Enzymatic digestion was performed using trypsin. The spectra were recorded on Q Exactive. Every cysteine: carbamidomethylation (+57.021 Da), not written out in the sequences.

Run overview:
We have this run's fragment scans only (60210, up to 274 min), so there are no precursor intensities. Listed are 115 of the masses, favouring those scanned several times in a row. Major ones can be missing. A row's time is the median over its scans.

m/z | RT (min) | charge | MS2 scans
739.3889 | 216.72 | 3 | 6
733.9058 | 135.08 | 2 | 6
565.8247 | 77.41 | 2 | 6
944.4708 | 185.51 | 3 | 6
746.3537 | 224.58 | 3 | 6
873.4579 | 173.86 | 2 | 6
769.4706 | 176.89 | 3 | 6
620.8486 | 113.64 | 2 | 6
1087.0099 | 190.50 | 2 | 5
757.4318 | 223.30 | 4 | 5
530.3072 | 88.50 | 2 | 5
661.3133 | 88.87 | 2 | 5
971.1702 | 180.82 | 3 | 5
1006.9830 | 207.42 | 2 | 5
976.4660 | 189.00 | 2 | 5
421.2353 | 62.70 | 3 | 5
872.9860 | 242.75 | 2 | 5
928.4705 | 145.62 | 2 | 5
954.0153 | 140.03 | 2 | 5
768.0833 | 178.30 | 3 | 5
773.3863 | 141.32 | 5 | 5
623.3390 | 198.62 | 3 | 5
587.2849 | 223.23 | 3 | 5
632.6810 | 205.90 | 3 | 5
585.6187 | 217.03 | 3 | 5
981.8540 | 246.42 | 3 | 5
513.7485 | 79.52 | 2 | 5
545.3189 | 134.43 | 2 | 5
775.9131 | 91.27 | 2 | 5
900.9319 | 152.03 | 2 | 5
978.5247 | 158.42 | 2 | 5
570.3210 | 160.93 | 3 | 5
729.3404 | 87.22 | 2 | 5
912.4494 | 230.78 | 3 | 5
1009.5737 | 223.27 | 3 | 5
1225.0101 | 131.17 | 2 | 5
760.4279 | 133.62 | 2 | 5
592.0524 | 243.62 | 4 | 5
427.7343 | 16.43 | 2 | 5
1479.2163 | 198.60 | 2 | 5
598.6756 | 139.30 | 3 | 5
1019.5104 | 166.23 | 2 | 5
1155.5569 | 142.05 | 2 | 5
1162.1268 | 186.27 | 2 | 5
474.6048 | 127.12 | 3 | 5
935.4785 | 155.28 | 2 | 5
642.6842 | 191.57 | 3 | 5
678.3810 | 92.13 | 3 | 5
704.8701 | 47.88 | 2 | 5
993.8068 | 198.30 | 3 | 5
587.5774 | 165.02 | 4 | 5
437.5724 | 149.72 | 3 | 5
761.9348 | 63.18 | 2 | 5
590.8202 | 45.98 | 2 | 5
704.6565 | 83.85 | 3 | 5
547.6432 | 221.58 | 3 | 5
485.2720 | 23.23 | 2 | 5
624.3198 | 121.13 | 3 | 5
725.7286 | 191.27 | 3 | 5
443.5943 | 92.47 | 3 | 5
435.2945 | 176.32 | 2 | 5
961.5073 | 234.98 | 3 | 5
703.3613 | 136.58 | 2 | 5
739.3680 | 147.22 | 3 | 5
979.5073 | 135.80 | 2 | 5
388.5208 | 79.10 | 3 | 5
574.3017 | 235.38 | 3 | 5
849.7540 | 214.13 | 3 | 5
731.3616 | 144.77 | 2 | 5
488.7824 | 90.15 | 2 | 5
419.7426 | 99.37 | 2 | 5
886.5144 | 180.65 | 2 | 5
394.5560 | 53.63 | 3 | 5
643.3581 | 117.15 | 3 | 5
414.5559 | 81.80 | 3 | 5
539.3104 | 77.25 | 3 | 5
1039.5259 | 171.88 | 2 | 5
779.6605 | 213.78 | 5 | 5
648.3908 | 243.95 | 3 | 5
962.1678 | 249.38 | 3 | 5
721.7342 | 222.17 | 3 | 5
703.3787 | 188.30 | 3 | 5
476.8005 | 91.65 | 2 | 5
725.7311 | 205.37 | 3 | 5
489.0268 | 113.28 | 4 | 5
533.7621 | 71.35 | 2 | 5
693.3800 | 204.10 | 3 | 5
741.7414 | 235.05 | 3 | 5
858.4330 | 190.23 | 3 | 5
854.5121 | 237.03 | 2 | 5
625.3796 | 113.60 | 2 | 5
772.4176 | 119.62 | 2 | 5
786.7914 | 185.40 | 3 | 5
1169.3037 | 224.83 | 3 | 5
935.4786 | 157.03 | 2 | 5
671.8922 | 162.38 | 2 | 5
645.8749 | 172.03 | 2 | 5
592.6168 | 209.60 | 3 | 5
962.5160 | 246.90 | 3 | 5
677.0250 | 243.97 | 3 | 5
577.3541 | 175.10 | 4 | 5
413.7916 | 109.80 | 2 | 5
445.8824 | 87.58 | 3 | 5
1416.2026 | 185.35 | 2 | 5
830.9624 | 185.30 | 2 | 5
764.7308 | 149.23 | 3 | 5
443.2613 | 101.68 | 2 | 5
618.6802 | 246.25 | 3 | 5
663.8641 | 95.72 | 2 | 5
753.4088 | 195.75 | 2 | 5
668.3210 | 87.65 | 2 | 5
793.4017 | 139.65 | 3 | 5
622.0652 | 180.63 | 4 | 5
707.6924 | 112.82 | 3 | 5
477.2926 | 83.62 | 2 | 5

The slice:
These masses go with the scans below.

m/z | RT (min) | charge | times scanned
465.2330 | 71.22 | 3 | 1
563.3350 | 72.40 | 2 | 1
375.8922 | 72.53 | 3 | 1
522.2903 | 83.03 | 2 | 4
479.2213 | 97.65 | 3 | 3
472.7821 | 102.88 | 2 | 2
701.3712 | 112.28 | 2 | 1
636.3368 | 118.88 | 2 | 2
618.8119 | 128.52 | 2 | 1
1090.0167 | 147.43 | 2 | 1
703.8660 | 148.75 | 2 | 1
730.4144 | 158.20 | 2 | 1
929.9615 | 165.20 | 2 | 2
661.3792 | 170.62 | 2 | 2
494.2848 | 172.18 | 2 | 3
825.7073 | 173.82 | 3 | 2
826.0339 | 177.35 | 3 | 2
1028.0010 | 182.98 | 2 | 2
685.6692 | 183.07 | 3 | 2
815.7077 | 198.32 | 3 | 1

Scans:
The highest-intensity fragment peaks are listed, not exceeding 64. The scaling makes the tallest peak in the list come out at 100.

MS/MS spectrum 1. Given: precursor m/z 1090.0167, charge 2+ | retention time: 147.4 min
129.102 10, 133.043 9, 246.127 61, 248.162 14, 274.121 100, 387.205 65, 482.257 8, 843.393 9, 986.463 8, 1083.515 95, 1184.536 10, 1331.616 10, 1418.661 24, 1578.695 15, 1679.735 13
Fragment ions:
mz,ion
482.26,y4
986.46,y9
1083.52,y10
1331.62,y12
1418.66,y13
1578.70,y14
1679.74,y15
274.12,b2
387.21,b3
129.10,y1-H2O
133.04,a1
246.13,a2
Likeliest peptide: CIILTCSFTPGSCSLTAYK, 99%

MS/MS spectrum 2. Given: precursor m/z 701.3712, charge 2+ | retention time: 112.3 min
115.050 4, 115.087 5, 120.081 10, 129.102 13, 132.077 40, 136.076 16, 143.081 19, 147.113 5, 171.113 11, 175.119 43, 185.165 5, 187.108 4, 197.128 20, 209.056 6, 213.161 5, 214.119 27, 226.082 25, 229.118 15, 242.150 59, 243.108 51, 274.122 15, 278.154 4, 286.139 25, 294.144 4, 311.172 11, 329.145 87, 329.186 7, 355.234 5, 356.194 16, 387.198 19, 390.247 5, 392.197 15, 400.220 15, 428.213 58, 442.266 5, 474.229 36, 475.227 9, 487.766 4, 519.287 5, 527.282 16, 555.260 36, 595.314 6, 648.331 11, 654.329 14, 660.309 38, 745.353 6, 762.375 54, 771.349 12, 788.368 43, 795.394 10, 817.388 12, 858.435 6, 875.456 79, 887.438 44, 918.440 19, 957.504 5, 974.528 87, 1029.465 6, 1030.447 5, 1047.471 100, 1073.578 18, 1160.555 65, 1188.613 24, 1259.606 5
Fragment ions:
mz,ion
175.12,y1
390.25,y3
519.29,y4
648.33,y5
762.38,y6
875.46,y7
974.53,y8
487.77,y8^2+
1188.61,y10
214.12,b2
329.15,b3
428.21,b4
527.28,b5
745.35,y6-NH3
858.44,y7-NH3
957.50,y8-NH3
400.22,a4
Likeliest peptide: [Carbamyl]-GIDVVLNEESKR, 85%; none of these, 15%

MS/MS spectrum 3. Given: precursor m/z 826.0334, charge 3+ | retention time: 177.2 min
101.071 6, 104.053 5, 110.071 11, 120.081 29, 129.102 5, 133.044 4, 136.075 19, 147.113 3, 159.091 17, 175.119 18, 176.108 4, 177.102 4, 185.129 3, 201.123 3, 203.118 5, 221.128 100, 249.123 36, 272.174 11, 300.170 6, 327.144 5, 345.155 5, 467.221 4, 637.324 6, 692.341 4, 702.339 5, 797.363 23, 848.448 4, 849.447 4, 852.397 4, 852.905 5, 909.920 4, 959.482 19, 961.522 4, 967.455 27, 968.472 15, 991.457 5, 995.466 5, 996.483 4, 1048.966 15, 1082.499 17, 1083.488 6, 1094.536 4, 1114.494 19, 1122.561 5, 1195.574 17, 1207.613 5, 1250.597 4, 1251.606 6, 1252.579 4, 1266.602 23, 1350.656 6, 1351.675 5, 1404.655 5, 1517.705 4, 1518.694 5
Fragment ions:
mz,ion
175.12,y1
467.22,y3
637.32,y5
797.36,y6
967.46,y8
1082.50,y9
1195.57,y10
1266.60,y11
702.34,y12^2+
1518.69,y13
852.91,y15^2+
909.92,y16^2+
1114.49,y19^2+
249.12,b2
221.13,a2
185.13,AL internal
104.05,Imm-M
110.07,Imm-H
120.08,Imm-F
133.04,Imm-C(cam)
136.08,Imm-Y
Likeliest peptide: TFM[Oxidation]DFNSVN[Deamidated]HALDGICGLYER, 85%; TFM[Oxidation]DFN[Deamidated]SVNHALDGICGLYER, 10%
The fragments leave the site open.

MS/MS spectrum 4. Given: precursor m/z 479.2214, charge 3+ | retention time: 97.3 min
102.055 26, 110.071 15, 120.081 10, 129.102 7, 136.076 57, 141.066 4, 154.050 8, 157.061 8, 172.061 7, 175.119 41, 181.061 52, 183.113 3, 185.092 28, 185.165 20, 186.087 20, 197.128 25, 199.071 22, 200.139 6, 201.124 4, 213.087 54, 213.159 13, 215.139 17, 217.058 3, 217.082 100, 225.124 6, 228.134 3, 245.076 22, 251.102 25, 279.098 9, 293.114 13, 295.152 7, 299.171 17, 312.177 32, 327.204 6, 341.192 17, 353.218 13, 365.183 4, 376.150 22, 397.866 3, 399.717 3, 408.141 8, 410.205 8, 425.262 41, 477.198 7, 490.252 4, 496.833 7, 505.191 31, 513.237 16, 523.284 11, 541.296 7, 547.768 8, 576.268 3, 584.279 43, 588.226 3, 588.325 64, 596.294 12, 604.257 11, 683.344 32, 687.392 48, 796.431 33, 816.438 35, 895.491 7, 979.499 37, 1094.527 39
Fragment ions:
mz,ion
175.12,y1
312.18,y2
425.26,y3
588.33,y4
687.39,y5
816.44,y6
979.50,y7
490.25,y7^2+
1094.53,y8
547.77,y8^2+
596.29,y9^2+
397.87,y9^3+
245.08,b2
295.15,y2-NH3
399.72,y6-H2O^2+
217.08,a2
185.09,PD-CO internal
213.09,PD internal
251.10,DY-CO internal
279.10,DY internal
293.11,YE internal
376.15,PDY internal
408.14,DYE internal
505.19,EPDY internal
604.26,PDYEV internal
102.06,Imm-E
110.07,Imm-H
136.08,Imm-Y
Likeliest peptide: DEPDYEVYLHR, 99%

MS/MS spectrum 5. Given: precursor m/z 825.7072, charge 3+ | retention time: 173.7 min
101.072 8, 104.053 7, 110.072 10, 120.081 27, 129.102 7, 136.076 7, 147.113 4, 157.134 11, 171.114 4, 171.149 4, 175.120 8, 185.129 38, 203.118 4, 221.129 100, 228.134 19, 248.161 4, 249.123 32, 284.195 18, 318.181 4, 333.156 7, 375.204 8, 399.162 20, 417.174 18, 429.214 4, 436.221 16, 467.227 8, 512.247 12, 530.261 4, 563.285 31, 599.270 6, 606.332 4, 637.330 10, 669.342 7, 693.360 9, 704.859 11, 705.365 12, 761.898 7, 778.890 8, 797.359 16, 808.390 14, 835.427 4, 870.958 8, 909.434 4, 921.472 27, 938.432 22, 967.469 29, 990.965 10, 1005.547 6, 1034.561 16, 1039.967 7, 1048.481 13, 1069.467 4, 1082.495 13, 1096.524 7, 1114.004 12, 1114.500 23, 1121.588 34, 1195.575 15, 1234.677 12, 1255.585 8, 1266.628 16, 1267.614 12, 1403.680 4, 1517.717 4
Compared with scan 3, this peptide measures about 0.98 Da lighter. Shared peaks include scan 3's y1, y3, y5, y6, y8, y9, y10 and y11. Moved by the same mass, divided by the ion's charge: that scan's y13 to 1517.72, y16^2+ to 909.43, y19^2+ to 1114.00.
Fragment ions:
mz,ion
175.12,y1
467.23,y3
637.33,y5
797.36,y6
967.47,y8
1082.50,y9
1195.58,y10
1266.63,y11
1403.68,y12
1517.72,y13
909.43,y16^2+
1114.00,y19^2+
249.12,b2
563.29,y4-NH3
221.13,a2
157.13,AL-CO internal
171.11,GI internal
185.13,AL internal
104.05,Imm-M
110.07,Imm-H
120.08,Imm-F
136.08,Imm-Y
1114.50,y19^2+ isotope
Likeliest peptide: TFM[Oxidation]DFNSVNHALDGICGLYER, 98%

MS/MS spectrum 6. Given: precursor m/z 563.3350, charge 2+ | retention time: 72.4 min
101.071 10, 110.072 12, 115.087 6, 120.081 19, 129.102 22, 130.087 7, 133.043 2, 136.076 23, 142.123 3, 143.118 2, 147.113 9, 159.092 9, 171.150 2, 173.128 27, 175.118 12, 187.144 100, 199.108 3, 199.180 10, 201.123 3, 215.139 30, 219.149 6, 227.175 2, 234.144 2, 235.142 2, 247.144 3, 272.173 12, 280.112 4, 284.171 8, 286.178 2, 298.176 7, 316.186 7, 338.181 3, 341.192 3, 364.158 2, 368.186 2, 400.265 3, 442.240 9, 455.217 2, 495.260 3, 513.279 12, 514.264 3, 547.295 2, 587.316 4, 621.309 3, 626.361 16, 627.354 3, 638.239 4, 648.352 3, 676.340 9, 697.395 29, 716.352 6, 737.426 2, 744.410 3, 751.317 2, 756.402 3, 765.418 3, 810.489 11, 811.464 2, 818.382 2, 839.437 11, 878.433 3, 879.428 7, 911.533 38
Fragment ions:
mz,ion
147.11,y1
284.17,y2
341.19,y3
442.24,y4
513.28,y5
626.36,y6
697.40,y7
810.49,y8
911.53,y9
215.14,b2
316.19,b3
129.10,y1-H2O
130.09,y1-NH3
298.18,b3-H2O
187.14,a2
110.07,Imm-H
Likeliest peptide: TITLALATGHK, 99%
Probably mixed in: RYINEYVICNGCK (3+), giving b4 547.30, y5 638.24, b5 676.34, y6 751.32

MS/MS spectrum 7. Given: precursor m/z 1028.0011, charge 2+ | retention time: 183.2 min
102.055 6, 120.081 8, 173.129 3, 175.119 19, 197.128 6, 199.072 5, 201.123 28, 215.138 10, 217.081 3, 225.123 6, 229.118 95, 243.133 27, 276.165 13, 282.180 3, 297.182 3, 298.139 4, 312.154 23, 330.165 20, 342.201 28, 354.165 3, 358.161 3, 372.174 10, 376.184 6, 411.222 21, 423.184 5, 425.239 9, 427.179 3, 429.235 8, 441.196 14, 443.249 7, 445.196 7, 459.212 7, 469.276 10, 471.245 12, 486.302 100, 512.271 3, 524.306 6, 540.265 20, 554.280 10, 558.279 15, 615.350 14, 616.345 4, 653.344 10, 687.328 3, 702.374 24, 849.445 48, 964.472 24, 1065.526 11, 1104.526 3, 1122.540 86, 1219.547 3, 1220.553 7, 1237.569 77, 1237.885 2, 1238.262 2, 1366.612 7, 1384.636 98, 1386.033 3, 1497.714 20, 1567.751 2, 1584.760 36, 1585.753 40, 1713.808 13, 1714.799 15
Fragment ions:
mz,ion
175.12,y1
276.17,y2
486.30,y4
615.35,y5
702.37,y6
849.45,y7
964.47,y8
1065.53,y9
1122.54,y10
1237.57,y11
1384.64,y12
1497.71,y13
1584.76,y14
1713.81,y15
229.12,b2
342.20,b3
471.25,b4
558.28,b5
469.28,y4-NH3
1104.53,y10-H2O
1219.55,y11-H2O
1220.55,y11-NH3
1366.61,y12-H2O
540.27,b5-H2O
653.34,b6-H2O
201.12,a2
443.25,a4
197.13,LT-H2O internal
199.07,ES-H2O internal
215.14,LT internal
217.08,ES internal
225.12,EI-H2O internal
243.13,EI internal
312.15,IES-H2O internal
330.17,IES internal
354.17,EIE-H2O internal
372.17,EIE internal
376.18,LFD internal
102.06,Imm-E
120.08,Imm-F
1585.75,y14 isotope
1714.80,y15 isotope
Likeliest peptide: VEIESLFDGTDFSEPLTR, 99%

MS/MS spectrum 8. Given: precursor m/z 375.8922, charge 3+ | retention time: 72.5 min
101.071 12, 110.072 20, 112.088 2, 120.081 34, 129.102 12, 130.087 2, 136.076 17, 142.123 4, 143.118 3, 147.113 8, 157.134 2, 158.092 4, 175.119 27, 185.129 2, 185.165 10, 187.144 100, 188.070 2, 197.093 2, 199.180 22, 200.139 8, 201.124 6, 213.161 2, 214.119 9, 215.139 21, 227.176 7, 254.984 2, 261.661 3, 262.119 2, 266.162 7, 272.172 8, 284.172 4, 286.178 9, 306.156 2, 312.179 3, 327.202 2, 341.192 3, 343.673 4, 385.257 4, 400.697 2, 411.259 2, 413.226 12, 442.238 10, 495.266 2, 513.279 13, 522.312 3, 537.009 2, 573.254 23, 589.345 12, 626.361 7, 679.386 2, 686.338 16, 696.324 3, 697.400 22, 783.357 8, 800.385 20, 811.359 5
Same neutral mass as scan 6, at another charge and at about the same time. The peaks in common include scan 6's b2, y1, y2, y3, y4, y5, y6 and y7.
Fragment ions:
mz,ion
147.11,y1
284.17,y2
341.19,y3
442.24,y4
513.28,y5
626.36,y6
697.40,y7
215.14,b2
129.10,y1-H2O
130.09,y1-NH3
266.16,y2-H2O
495.27,y5-H2O
679.39,y7-H2O
411.26,b4-H2O
187.14,a2
286.18,TLA internal
110.07,Imm-H
Likeliest peptide: TITLALATGHK, 99%

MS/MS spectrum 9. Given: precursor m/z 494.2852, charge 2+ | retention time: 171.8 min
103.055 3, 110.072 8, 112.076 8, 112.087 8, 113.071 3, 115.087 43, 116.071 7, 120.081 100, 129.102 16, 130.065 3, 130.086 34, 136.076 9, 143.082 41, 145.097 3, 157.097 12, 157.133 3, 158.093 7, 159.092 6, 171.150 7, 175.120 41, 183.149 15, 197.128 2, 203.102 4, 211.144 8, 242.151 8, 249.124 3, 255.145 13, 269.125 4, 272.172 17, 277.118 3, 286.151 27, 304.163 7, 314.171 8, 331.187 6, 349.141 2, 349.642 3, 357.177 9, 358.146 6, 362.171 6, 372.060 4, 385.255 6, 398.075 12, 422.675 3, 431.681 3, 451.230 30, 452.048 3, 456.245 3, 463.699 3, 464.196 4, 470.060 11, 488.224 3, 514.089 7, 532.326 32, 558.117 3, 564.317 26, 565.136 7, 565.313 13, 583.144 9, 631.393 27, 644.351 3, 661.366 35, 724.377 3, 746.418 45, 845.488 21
Fragment ions:
mz,ion
175.12,y1
272.17,y2
385.26,y3
532.33,y4
631.39,y5
746.42,y6
845.49,y7
143.08,b1
242.15,b2
357.18,b3
456.25,b4
158.09,y1-NH3
255.15,y2-NH3
115.09,a1
183.15,IP-CO internal
211.14,IP internal
314.17,VDV internal
362.17,DVF internal
112.09,Imm-R-NH3
120.08,Imm-F
Likeliest peptide: [Carbamyl]-VVDVFIPR, 90%

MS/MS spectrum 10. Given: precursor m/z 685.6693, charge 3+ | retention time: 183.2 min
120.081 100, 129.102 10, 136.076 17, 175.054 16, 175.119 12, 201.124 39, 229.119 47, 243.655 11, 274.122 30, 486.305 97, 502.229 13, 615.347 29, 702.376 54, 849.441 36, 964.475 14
Same neutral mass as scan 7, at another charge and at about the same time. Recurring here: scan 7's b2, y1, y4, y5, y6, y7 and y8.
Fragment ions:
mz,ion
175.12,y1
486.31,y4
243.66,y4^2+
615.35,y5
702.38,y6
849.44,y7
964.48,y8
229.12,b2
201.12,a2
120.08,Imm-F
Likeliest peptide: VEIESLFDGTDFSEPLTR, 90%

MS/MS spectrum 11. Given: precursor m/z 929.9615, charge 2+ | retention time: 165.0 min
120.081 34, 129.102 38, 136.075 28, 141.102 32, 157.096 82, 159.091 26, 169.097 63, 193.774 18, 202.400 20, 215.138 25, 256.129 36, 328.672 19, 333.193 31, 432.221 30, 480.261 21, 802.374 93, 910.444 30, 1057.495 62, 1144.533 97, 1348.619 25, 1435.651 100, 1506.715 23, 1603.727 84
Fragment ions:
mz,ion
333.19,y2
480.26,y3
910.44,y7
1057.50,y8
1144.53,y9
1348.62,y11
1435.65,y12
1506.72,y13
1603.73,y14
802.37,y14^2+
157.10,b2
129.10,a2
141.10,PA-CO internal
169.10,PA internal
256.13,PAS internal
120.08,Imm-F
159.09,Imm-W
Likeliest peptide: GVVPASGFSFSSQQFWK, 99%

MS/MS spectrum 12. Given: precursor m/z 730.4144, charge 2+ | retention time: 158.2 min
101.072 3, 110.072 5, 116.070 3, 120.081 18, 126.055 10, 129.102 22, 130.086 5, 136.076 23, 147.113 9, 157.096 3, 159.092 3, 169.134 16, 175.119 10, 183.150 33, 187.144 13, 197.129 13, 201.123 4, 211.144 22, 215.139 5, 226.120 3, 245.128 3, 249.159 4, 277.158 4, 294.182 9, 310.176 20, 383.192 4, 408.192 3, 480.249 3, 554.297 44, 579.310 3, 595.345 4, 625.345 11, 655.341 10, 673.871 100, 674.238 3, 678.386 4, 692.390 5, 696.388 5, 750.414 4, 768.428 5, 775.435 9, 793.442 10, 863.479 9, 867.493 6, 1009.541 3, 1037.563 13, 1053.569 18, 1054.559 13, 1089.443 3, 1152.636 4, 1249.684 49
Fragment ions:
mz,ion
147.11,y1
310.18,y2
554.30,y4
655.34,y5
768.43,y6
867.49,y7
1053.57,y9
1152.64,y10
1249.68,y11
625.35,y11^2+
673.87,y12^2+
211.14,b2
692.39,b7
129.10,y1-H2O
130.09,y1-NH3
750.41,y6-H2O
183.15,a2
157.10,VG internal
169.13,PV-CO internal
187.14,LT-CO internal
197.13,PV internal
215.14,LT internal
245.13,PF internal
294.18,PPV internal
383.19,PVGE internal
408.19,PFY internal
579.31,PPVGEV internal
595.35,PVGEVL internal
120.08,Imm-F
136.08,Imm-Y
Likeliest peptide: IPPVGEVLTPFYK, 99%

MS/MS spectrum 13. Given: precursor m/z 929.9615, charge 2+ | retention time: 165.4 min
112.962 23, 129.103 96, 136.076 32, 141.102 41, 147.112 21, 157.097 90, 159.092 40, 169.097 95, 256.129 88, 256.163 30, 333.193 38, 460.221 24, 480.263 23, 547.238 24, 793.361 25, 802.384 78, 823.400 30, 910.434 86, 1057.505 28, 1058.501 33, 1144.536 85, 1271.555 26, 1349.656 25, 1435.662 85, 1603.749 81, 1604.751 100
The same precursor as scan 11 and at about the same time. The peaks in common include that scan's y2, y3, y7, y8, y9, y12, y14 and y14^2+.
Fragment ions:
mz,ion
147.11,y1
333.19,y2
480.26,y3
823.40,y6
910.43,y7
1057.51,y8
1144.54,y9
1435.66,y12
1603.75,y14
802.38,y14^2+
157.10,b2
256.16,b3
793.36,y14-H2O^2+
129.10,a2
141.10,PA-CO internal
169.10,PA internal
256.13,PAS internal
159.09,Imm-W
1058.50,y8 isotope
1604.75,y14 isotope
Likeliest peptide: GVVPASGFSFSSQQFWK, 99%

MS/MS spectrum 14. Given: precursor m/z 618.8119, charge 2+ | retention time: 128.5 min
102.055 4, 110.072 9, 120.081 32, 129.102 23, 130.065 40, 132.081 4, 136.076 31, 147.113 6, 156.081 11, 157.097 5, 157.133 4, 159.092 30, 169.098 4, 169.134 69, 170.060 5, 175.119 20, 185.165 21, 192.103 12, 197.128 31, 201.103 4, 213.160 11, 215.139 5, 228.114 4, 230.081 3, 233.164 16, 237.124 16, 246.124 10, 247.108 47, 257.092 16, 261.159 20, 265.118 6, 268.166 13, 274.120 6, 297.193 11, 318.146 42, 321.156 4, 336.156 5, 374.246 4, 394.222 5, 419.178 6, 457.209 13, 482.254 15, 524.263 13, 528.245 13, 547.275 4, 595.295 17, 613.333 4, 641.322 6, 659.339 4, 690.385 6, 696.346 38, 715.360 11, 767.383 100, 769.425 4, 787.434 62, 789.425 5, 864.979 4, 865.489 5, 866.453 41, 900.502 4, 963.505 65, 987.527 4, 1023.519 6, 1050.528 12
Fragment ions:
mz,ion
175.12,y1
524.26,y3
595.30,y4
696.35,y5
767.38,y6
866.45,y7
963.51,y8
482.25,y8^2+
1050.53,y9
274.12,b2
321.16,y2-NH3
246.12,a2
268.17,PVA internal
136.08,Imm-Y
159.09,Imm-W
Likeliest peptide: WSPVATAWYR, 99%

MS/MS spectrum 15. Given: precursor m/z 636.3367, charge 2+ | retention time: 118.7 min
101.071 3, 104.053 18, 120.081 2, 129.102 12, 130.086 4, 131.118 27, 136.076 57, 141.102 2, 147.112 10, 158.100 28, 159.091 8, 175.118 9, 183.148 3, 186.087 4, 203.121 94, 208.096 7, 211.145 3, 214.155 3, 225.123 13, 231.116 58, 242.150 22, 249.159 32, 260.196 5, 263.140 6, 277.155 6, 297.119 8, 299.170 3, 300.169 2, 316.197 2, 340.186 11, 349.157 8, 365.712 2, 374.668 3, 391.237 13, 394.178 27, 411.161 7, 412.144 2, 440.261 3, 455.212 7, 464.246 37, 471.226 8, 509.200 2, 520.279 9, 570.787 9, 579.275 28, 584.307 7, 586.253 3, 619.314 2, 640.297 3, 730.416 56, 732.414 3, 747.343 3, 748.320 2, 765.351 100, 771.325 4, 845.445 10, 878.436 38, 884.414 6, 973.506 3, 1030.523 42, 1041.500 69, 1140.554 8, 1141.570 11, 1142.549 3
Fragment ions:
mz,ion
147.11,y1
260.20,y2
730.42,y6
365.71,y6^2+
845.45,y7
973.51,y8
1030.52,y9
242.15,b2
299.17,b3
129.10,y1-H2O
130.09,y1-NH3
1140.55,y10-H2O
1141.57,y10-NH3
570.79,y10-H2O^2+
225.12,b2-NH3
214.16,a2
471.23,PMEI internal
584.31,PMEIL internal
101.07,Imm-Q
104.05,Imm-M
Likeliest peptide: IQGQDPMEILK, 90%
Probably mixed in: MVYIWDTTSR (2+), giving y1 175.12, b2 231.12, b3 394.18, y4 464.25, y5 579.28, y6 765.35, y7 878.44, y8 1041.50

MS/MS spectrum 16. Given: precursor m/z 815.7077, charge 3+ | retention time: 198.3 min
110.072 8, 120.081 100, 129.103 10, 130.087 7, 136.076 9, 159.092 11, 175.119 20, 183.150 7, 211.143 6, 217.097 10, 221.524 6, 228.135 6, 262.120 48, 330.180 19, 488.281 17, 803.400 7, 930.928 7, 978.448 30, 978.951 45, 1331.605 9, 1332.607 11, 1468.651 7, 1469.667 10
Fragment ions:
mz,ion
175.12,y1
488.28,y4
803.40,y6
1331.61,y11
978.45,y16^2+
262.12,b2
228.14,NL internal
110.07,Imm-H
120.08,Imm-F
159.09,Imm-W
978.95,y16^2+ isotope
1332.61,y11 isotope
Likeliest peptide: FNLDPFNEHNDADLWEALER, 90%

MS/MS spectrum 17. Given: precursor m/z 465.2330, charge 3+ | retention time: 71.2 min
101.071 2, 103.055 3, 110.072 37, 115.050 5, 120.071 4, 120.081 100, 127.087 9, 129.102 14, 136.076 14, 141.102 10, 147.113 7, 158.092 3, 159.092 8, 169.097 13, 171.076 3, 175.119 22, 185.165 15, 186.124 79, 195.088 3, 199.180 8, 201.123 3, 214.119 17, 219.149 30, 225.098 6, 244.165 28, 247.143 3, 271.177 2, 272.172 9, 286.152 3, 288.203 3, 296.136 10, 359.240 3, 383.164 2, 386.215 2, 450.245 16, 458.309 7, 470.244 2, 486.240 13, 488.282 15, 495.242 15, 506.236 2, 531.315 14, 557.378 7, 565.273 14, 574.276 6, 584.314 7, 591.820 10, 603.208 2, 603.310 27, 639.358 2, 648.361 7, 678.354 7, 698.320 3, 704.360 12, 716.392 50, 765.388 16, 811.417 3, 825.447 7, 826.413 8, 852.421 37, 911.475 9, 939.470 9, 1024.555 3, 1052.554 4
Fragment ions:
mz,ion
175.12,y1
450.25,y3
565.27,y4
678.35,y5
765.39,y6
852.42,y7
495.24,y8^2+
574.28,y10^2+
247.14,b2
158.09,y1-NH3
286.15,y2-NH3
486.24,y8-H2O^2+
698.32,b7-H2O
811.42,b8-H2O
219.15,a2
195.09,GH internal
201.12,VT internal
225.10,HS internal
296.14,TGH internal
383.16,TGHS internal
101.07,Imm-Q
110.07,Imm-H
120.08,Imm-F
Likeliest peptide: FVTGHSSLDFQR, 99%

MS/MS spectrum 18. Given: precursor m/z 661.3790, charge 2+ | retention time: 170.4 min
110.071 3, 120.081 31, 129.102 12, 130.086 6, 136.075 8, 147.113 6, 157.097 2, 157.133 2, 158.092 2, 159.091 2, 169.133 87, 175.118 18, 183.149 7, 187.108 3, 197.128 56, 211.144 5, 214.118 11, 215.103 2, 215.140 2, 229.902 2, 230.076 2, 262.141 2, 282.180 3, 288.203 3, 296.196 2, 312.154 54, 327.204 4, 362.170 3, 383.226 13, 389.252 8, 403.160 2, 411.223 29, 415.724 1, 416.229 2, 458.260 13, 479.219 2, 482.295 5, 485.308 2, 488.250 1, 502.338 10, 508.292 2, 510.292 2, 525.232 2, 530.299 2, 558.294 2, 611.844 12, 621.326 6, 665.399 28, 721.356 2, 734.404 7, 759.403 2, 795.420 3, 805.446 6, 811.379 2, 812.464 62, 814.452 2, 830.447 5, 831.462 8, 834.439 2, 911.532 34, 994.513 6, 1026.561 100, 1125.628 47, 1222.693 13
Fragment ions:
mz,ion
175.12,y1
288.20,y2
389.25,y3
502.34,y4
665.40,y5
812.46,y6
911.53,y7
1026.56,y8
1125.63,y9
611.84,y10^2+
197.13,b2
296.20,b3
411.22,b4
510.29,b5
158.09,y1-NH3
485.31,y4-NH3
169.13,a2
383.23,a4
482.30,a5
187.11,VD-CO internal
215.10,VD internal
215.14,LT internal
312.15,PVD internal
362.17,DVF internal
525.23,DVFY internal
558.29,PVDVF internal
721.36,PVDVFY internal
120.08,Imm-F
136.08,Imm-Y
Likeliest peptide: VPVDVFYLTLR, 99%

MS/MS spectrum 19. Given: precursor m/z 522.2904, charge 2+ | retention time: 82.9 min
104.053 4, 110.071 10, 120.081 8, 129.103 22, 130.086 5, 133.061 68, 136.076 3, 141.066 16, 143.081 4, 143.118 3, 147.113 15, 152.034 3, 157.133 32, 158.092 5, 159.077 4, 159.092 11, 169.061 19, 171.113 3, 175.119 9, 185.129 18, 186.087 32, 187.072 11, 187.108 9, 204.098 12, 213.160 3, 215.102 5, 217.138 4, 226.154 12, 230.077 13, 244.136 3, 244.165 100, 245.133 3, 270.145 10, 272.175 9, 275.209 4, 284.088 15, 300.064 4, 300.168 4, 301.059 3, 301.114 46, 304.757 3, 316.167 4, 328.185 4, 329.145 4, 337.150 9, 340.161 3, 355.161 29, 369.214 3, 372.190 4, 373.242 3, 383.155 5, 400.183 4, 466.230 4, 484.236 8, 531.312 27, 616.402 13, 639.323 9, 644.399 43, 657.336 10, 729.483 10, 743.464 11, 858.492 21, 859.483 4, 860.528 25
Fragment ions:
mz,ion
147.11,y1
244.17,y2
531.31,y5
644.40,y6
743.46,y7
858.49,y8
186.09,b2
301.11,b3
400.18,b4
129.10,y1-H2O
130.09,y1-NH3
226.15,y2-H2O
169.06,b2-NH3
284.09,b3-NH3
383.16,b4-NH3
158.09,a2
372.19,a4
187.11,DV-CO internal
213.16,VL internal
215.10,DV internal
230.08,ND internal
328.19,DVL internal
329.15,NDV internal
Likeliest peptide: ANDVLSSIPK, 99%

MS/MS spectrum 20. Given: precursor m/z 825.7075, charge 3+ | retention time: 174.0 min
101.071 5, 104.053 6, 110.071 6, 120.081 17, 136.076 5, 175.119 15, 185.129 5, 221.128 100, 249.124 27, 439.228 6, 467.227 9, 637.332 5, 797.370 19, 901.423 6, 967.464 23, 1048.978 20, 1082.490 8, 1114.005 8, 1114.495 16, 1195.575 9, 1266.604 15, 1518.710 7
The same precursor as scan 5 and at about the same time. Recurring here: that scan's y3, y5, y6, y8, y9, y10, y11 and y19^2+.
Fragment ions:
mz,ion
175.12,y1
467.23,y3
637.33,y5
797.37,y6
967.46,y8
1082.49,y9
1195.58,y10
1266.60,y11
1114.01,y19^2+
249.12,b2
221.13,a2
185.13,AL internal
104.05,Imm-M
110.07,Imm-H
120.08,Imm-F
136.08,Imm-Y
Likeliest peptide: TFM[Oxidation]DFNSVNHALDGICGLYER, 90%

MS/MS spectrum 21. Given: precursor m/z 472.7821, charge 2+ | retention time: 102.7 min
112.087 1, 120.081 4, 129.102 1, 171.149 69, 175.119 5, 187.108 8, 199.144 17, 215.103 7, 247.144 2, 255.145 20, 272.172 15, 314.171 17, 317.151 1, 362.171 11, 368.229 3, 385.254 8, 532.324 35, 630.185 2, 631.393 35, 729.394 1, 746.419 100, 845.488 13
Compared with scan 9, the neutral mass is about 43.01 Da lighter. Recurring here: that scan's y1, y2, y3, y4, y5, y6 and y7. Moved by the same mass: that scan's b2 to 199.14, b3 to 314.17.
Fragment ions:
mz,ion
175.12,y1
272.17,y2
385.25,y3
532.32,y4
631.39,y5
746.42,y6
845.49,y7
199.14,b2
314.17,b3
255.15,y2-NH3
368.23,y3-NH3
729.39,y6-NH3
171.15,a2
187.11,VD-CO internal
215.10,VD internal
247.14,VF internal
362.17,DVF internal
112.09,Imm-R-NH3
120.08,Imm-F
Likeliest peptide: VVDVFIPR, 99%

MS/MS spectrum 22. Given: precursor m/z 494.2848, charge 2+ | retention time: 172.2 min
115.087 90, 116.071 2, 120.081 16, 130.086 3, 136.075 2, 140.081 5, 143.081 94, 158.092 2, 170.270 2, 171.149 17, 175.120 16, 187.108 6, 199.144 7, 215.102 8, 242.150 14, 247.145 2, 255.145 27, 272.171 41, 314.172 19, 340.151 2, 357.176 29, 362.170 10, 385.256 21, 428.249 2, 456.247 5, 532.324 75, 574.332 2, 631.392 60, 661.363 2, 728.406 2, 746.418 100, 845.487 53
Same precursor as scan 9 and at about the same time. Shared peaks include that scan's b4, y1, y2, y3, y4, y5, y6 and y7.
Fragment ions:
mz,ion
175.12,y1
272.17,y2
385.26,y3
532.32,y4
631.39,y5
746.42,y6
845.49,y7
143.08,b1
242.15,b2
357.18,b3
456.25,b4
158.09,y1-NH3
255.15,y2-NH3
728.41,y6-H2O
115.09,a1
428.25,a4
187.11,VD-CO internal
215.10,VD internal
247.15,VF internal
314.17,VDV internal
362.17,DVF internal
120.08,Imm-F
Likeliest peptide: [Carbamyl]-VVDVFIPR, 85%; none of these, 15%

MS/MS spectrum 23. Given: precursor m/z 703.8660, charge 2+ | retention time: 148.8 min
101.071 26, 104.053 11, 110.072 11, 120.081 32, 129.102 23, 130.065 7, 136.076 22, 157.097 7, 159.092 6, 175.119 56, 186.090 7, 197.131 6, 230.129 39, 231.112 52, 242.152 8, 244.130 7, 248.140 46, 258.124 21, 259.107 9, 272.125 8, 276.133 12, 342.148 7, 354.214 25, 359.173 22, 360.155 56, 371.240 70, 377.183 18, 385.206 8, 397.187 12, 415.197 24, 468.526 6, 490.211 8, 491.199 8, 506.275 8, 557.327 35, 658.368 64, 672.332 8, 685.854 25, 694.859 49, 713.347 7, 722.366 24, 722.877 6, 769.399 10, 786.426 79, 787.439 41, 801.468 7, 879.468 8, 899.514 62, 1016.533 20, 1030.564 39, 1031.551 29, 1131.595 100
Fragment ions:
mz,ion
175.12,y1
371.24,y3
557.33,y4
658.37,y5
786.43,y6
899.51,y7
1030.56,y8
1131.60,y9
276.13,b2
377.18,b3
354.21,y3-NH3
769.40,y6-NH3
385.21,y6-NH3^2+
258.12,b2-H2O
259.11,b2-NH3
359.17,b3-H2O
360.16,b3-NH3
490.21,b4-H2O
491.20,b4-NH3
101.07,a1
248.14,a2
694.86,precursor-H2O^2+
197.13,PV internal
242.15,LQ internal
104.05,Imm-M
120.08,Imm-F
159.09,Imm-W
Likeliest peptide: QFTMLQTWPVR, 99%

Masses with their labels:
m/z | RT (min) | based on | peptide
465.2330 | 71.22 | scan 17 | FVTGHSSLDFQR
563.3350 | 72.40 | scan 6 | TITLALATGHK
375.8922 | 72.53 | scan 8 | TITLALATGHK
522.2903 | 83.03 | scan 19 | ANDVLSSIPK
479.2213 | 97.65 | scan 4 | DEPDYEVYLHR
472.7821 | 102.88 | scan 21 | VVDVFIPR
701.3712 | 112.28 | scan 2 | [Carbamyl]-GIDVVLNEESKR
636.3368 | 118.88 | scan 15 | IQGQDPMEILK
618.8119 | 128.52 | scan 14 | WSPVATAWYR
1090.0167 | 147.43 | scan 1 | CIILTCSFTPGSCSLTAYK
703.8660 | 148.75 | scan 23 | QFTMLQTWPVR
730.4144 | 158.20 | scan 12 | IPPVGEVLTPFYK
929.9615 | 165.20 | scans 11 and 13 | GVVPASGFSFSSQQFWK
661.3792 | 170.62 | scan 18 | VPVDVFYLTLR
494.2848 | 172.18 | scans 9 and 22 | [Carbamyl]-VVDVFIPR
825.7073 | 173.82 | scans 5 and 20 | TFM[Oxidation]DFNSVNHALDGICGLYER
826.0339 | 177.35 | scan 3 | TFM[Oxidation]DFNSVN[Deamidated]HALDGICGLYER (site uncertain)
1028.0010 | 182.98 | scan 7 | VEIESLFDGTDFSEPLTR
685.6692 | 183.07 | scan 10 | VEIESLFDGTDFSEPLTR
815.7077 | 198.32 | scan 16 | FNLDPFNEHNDADLWEALER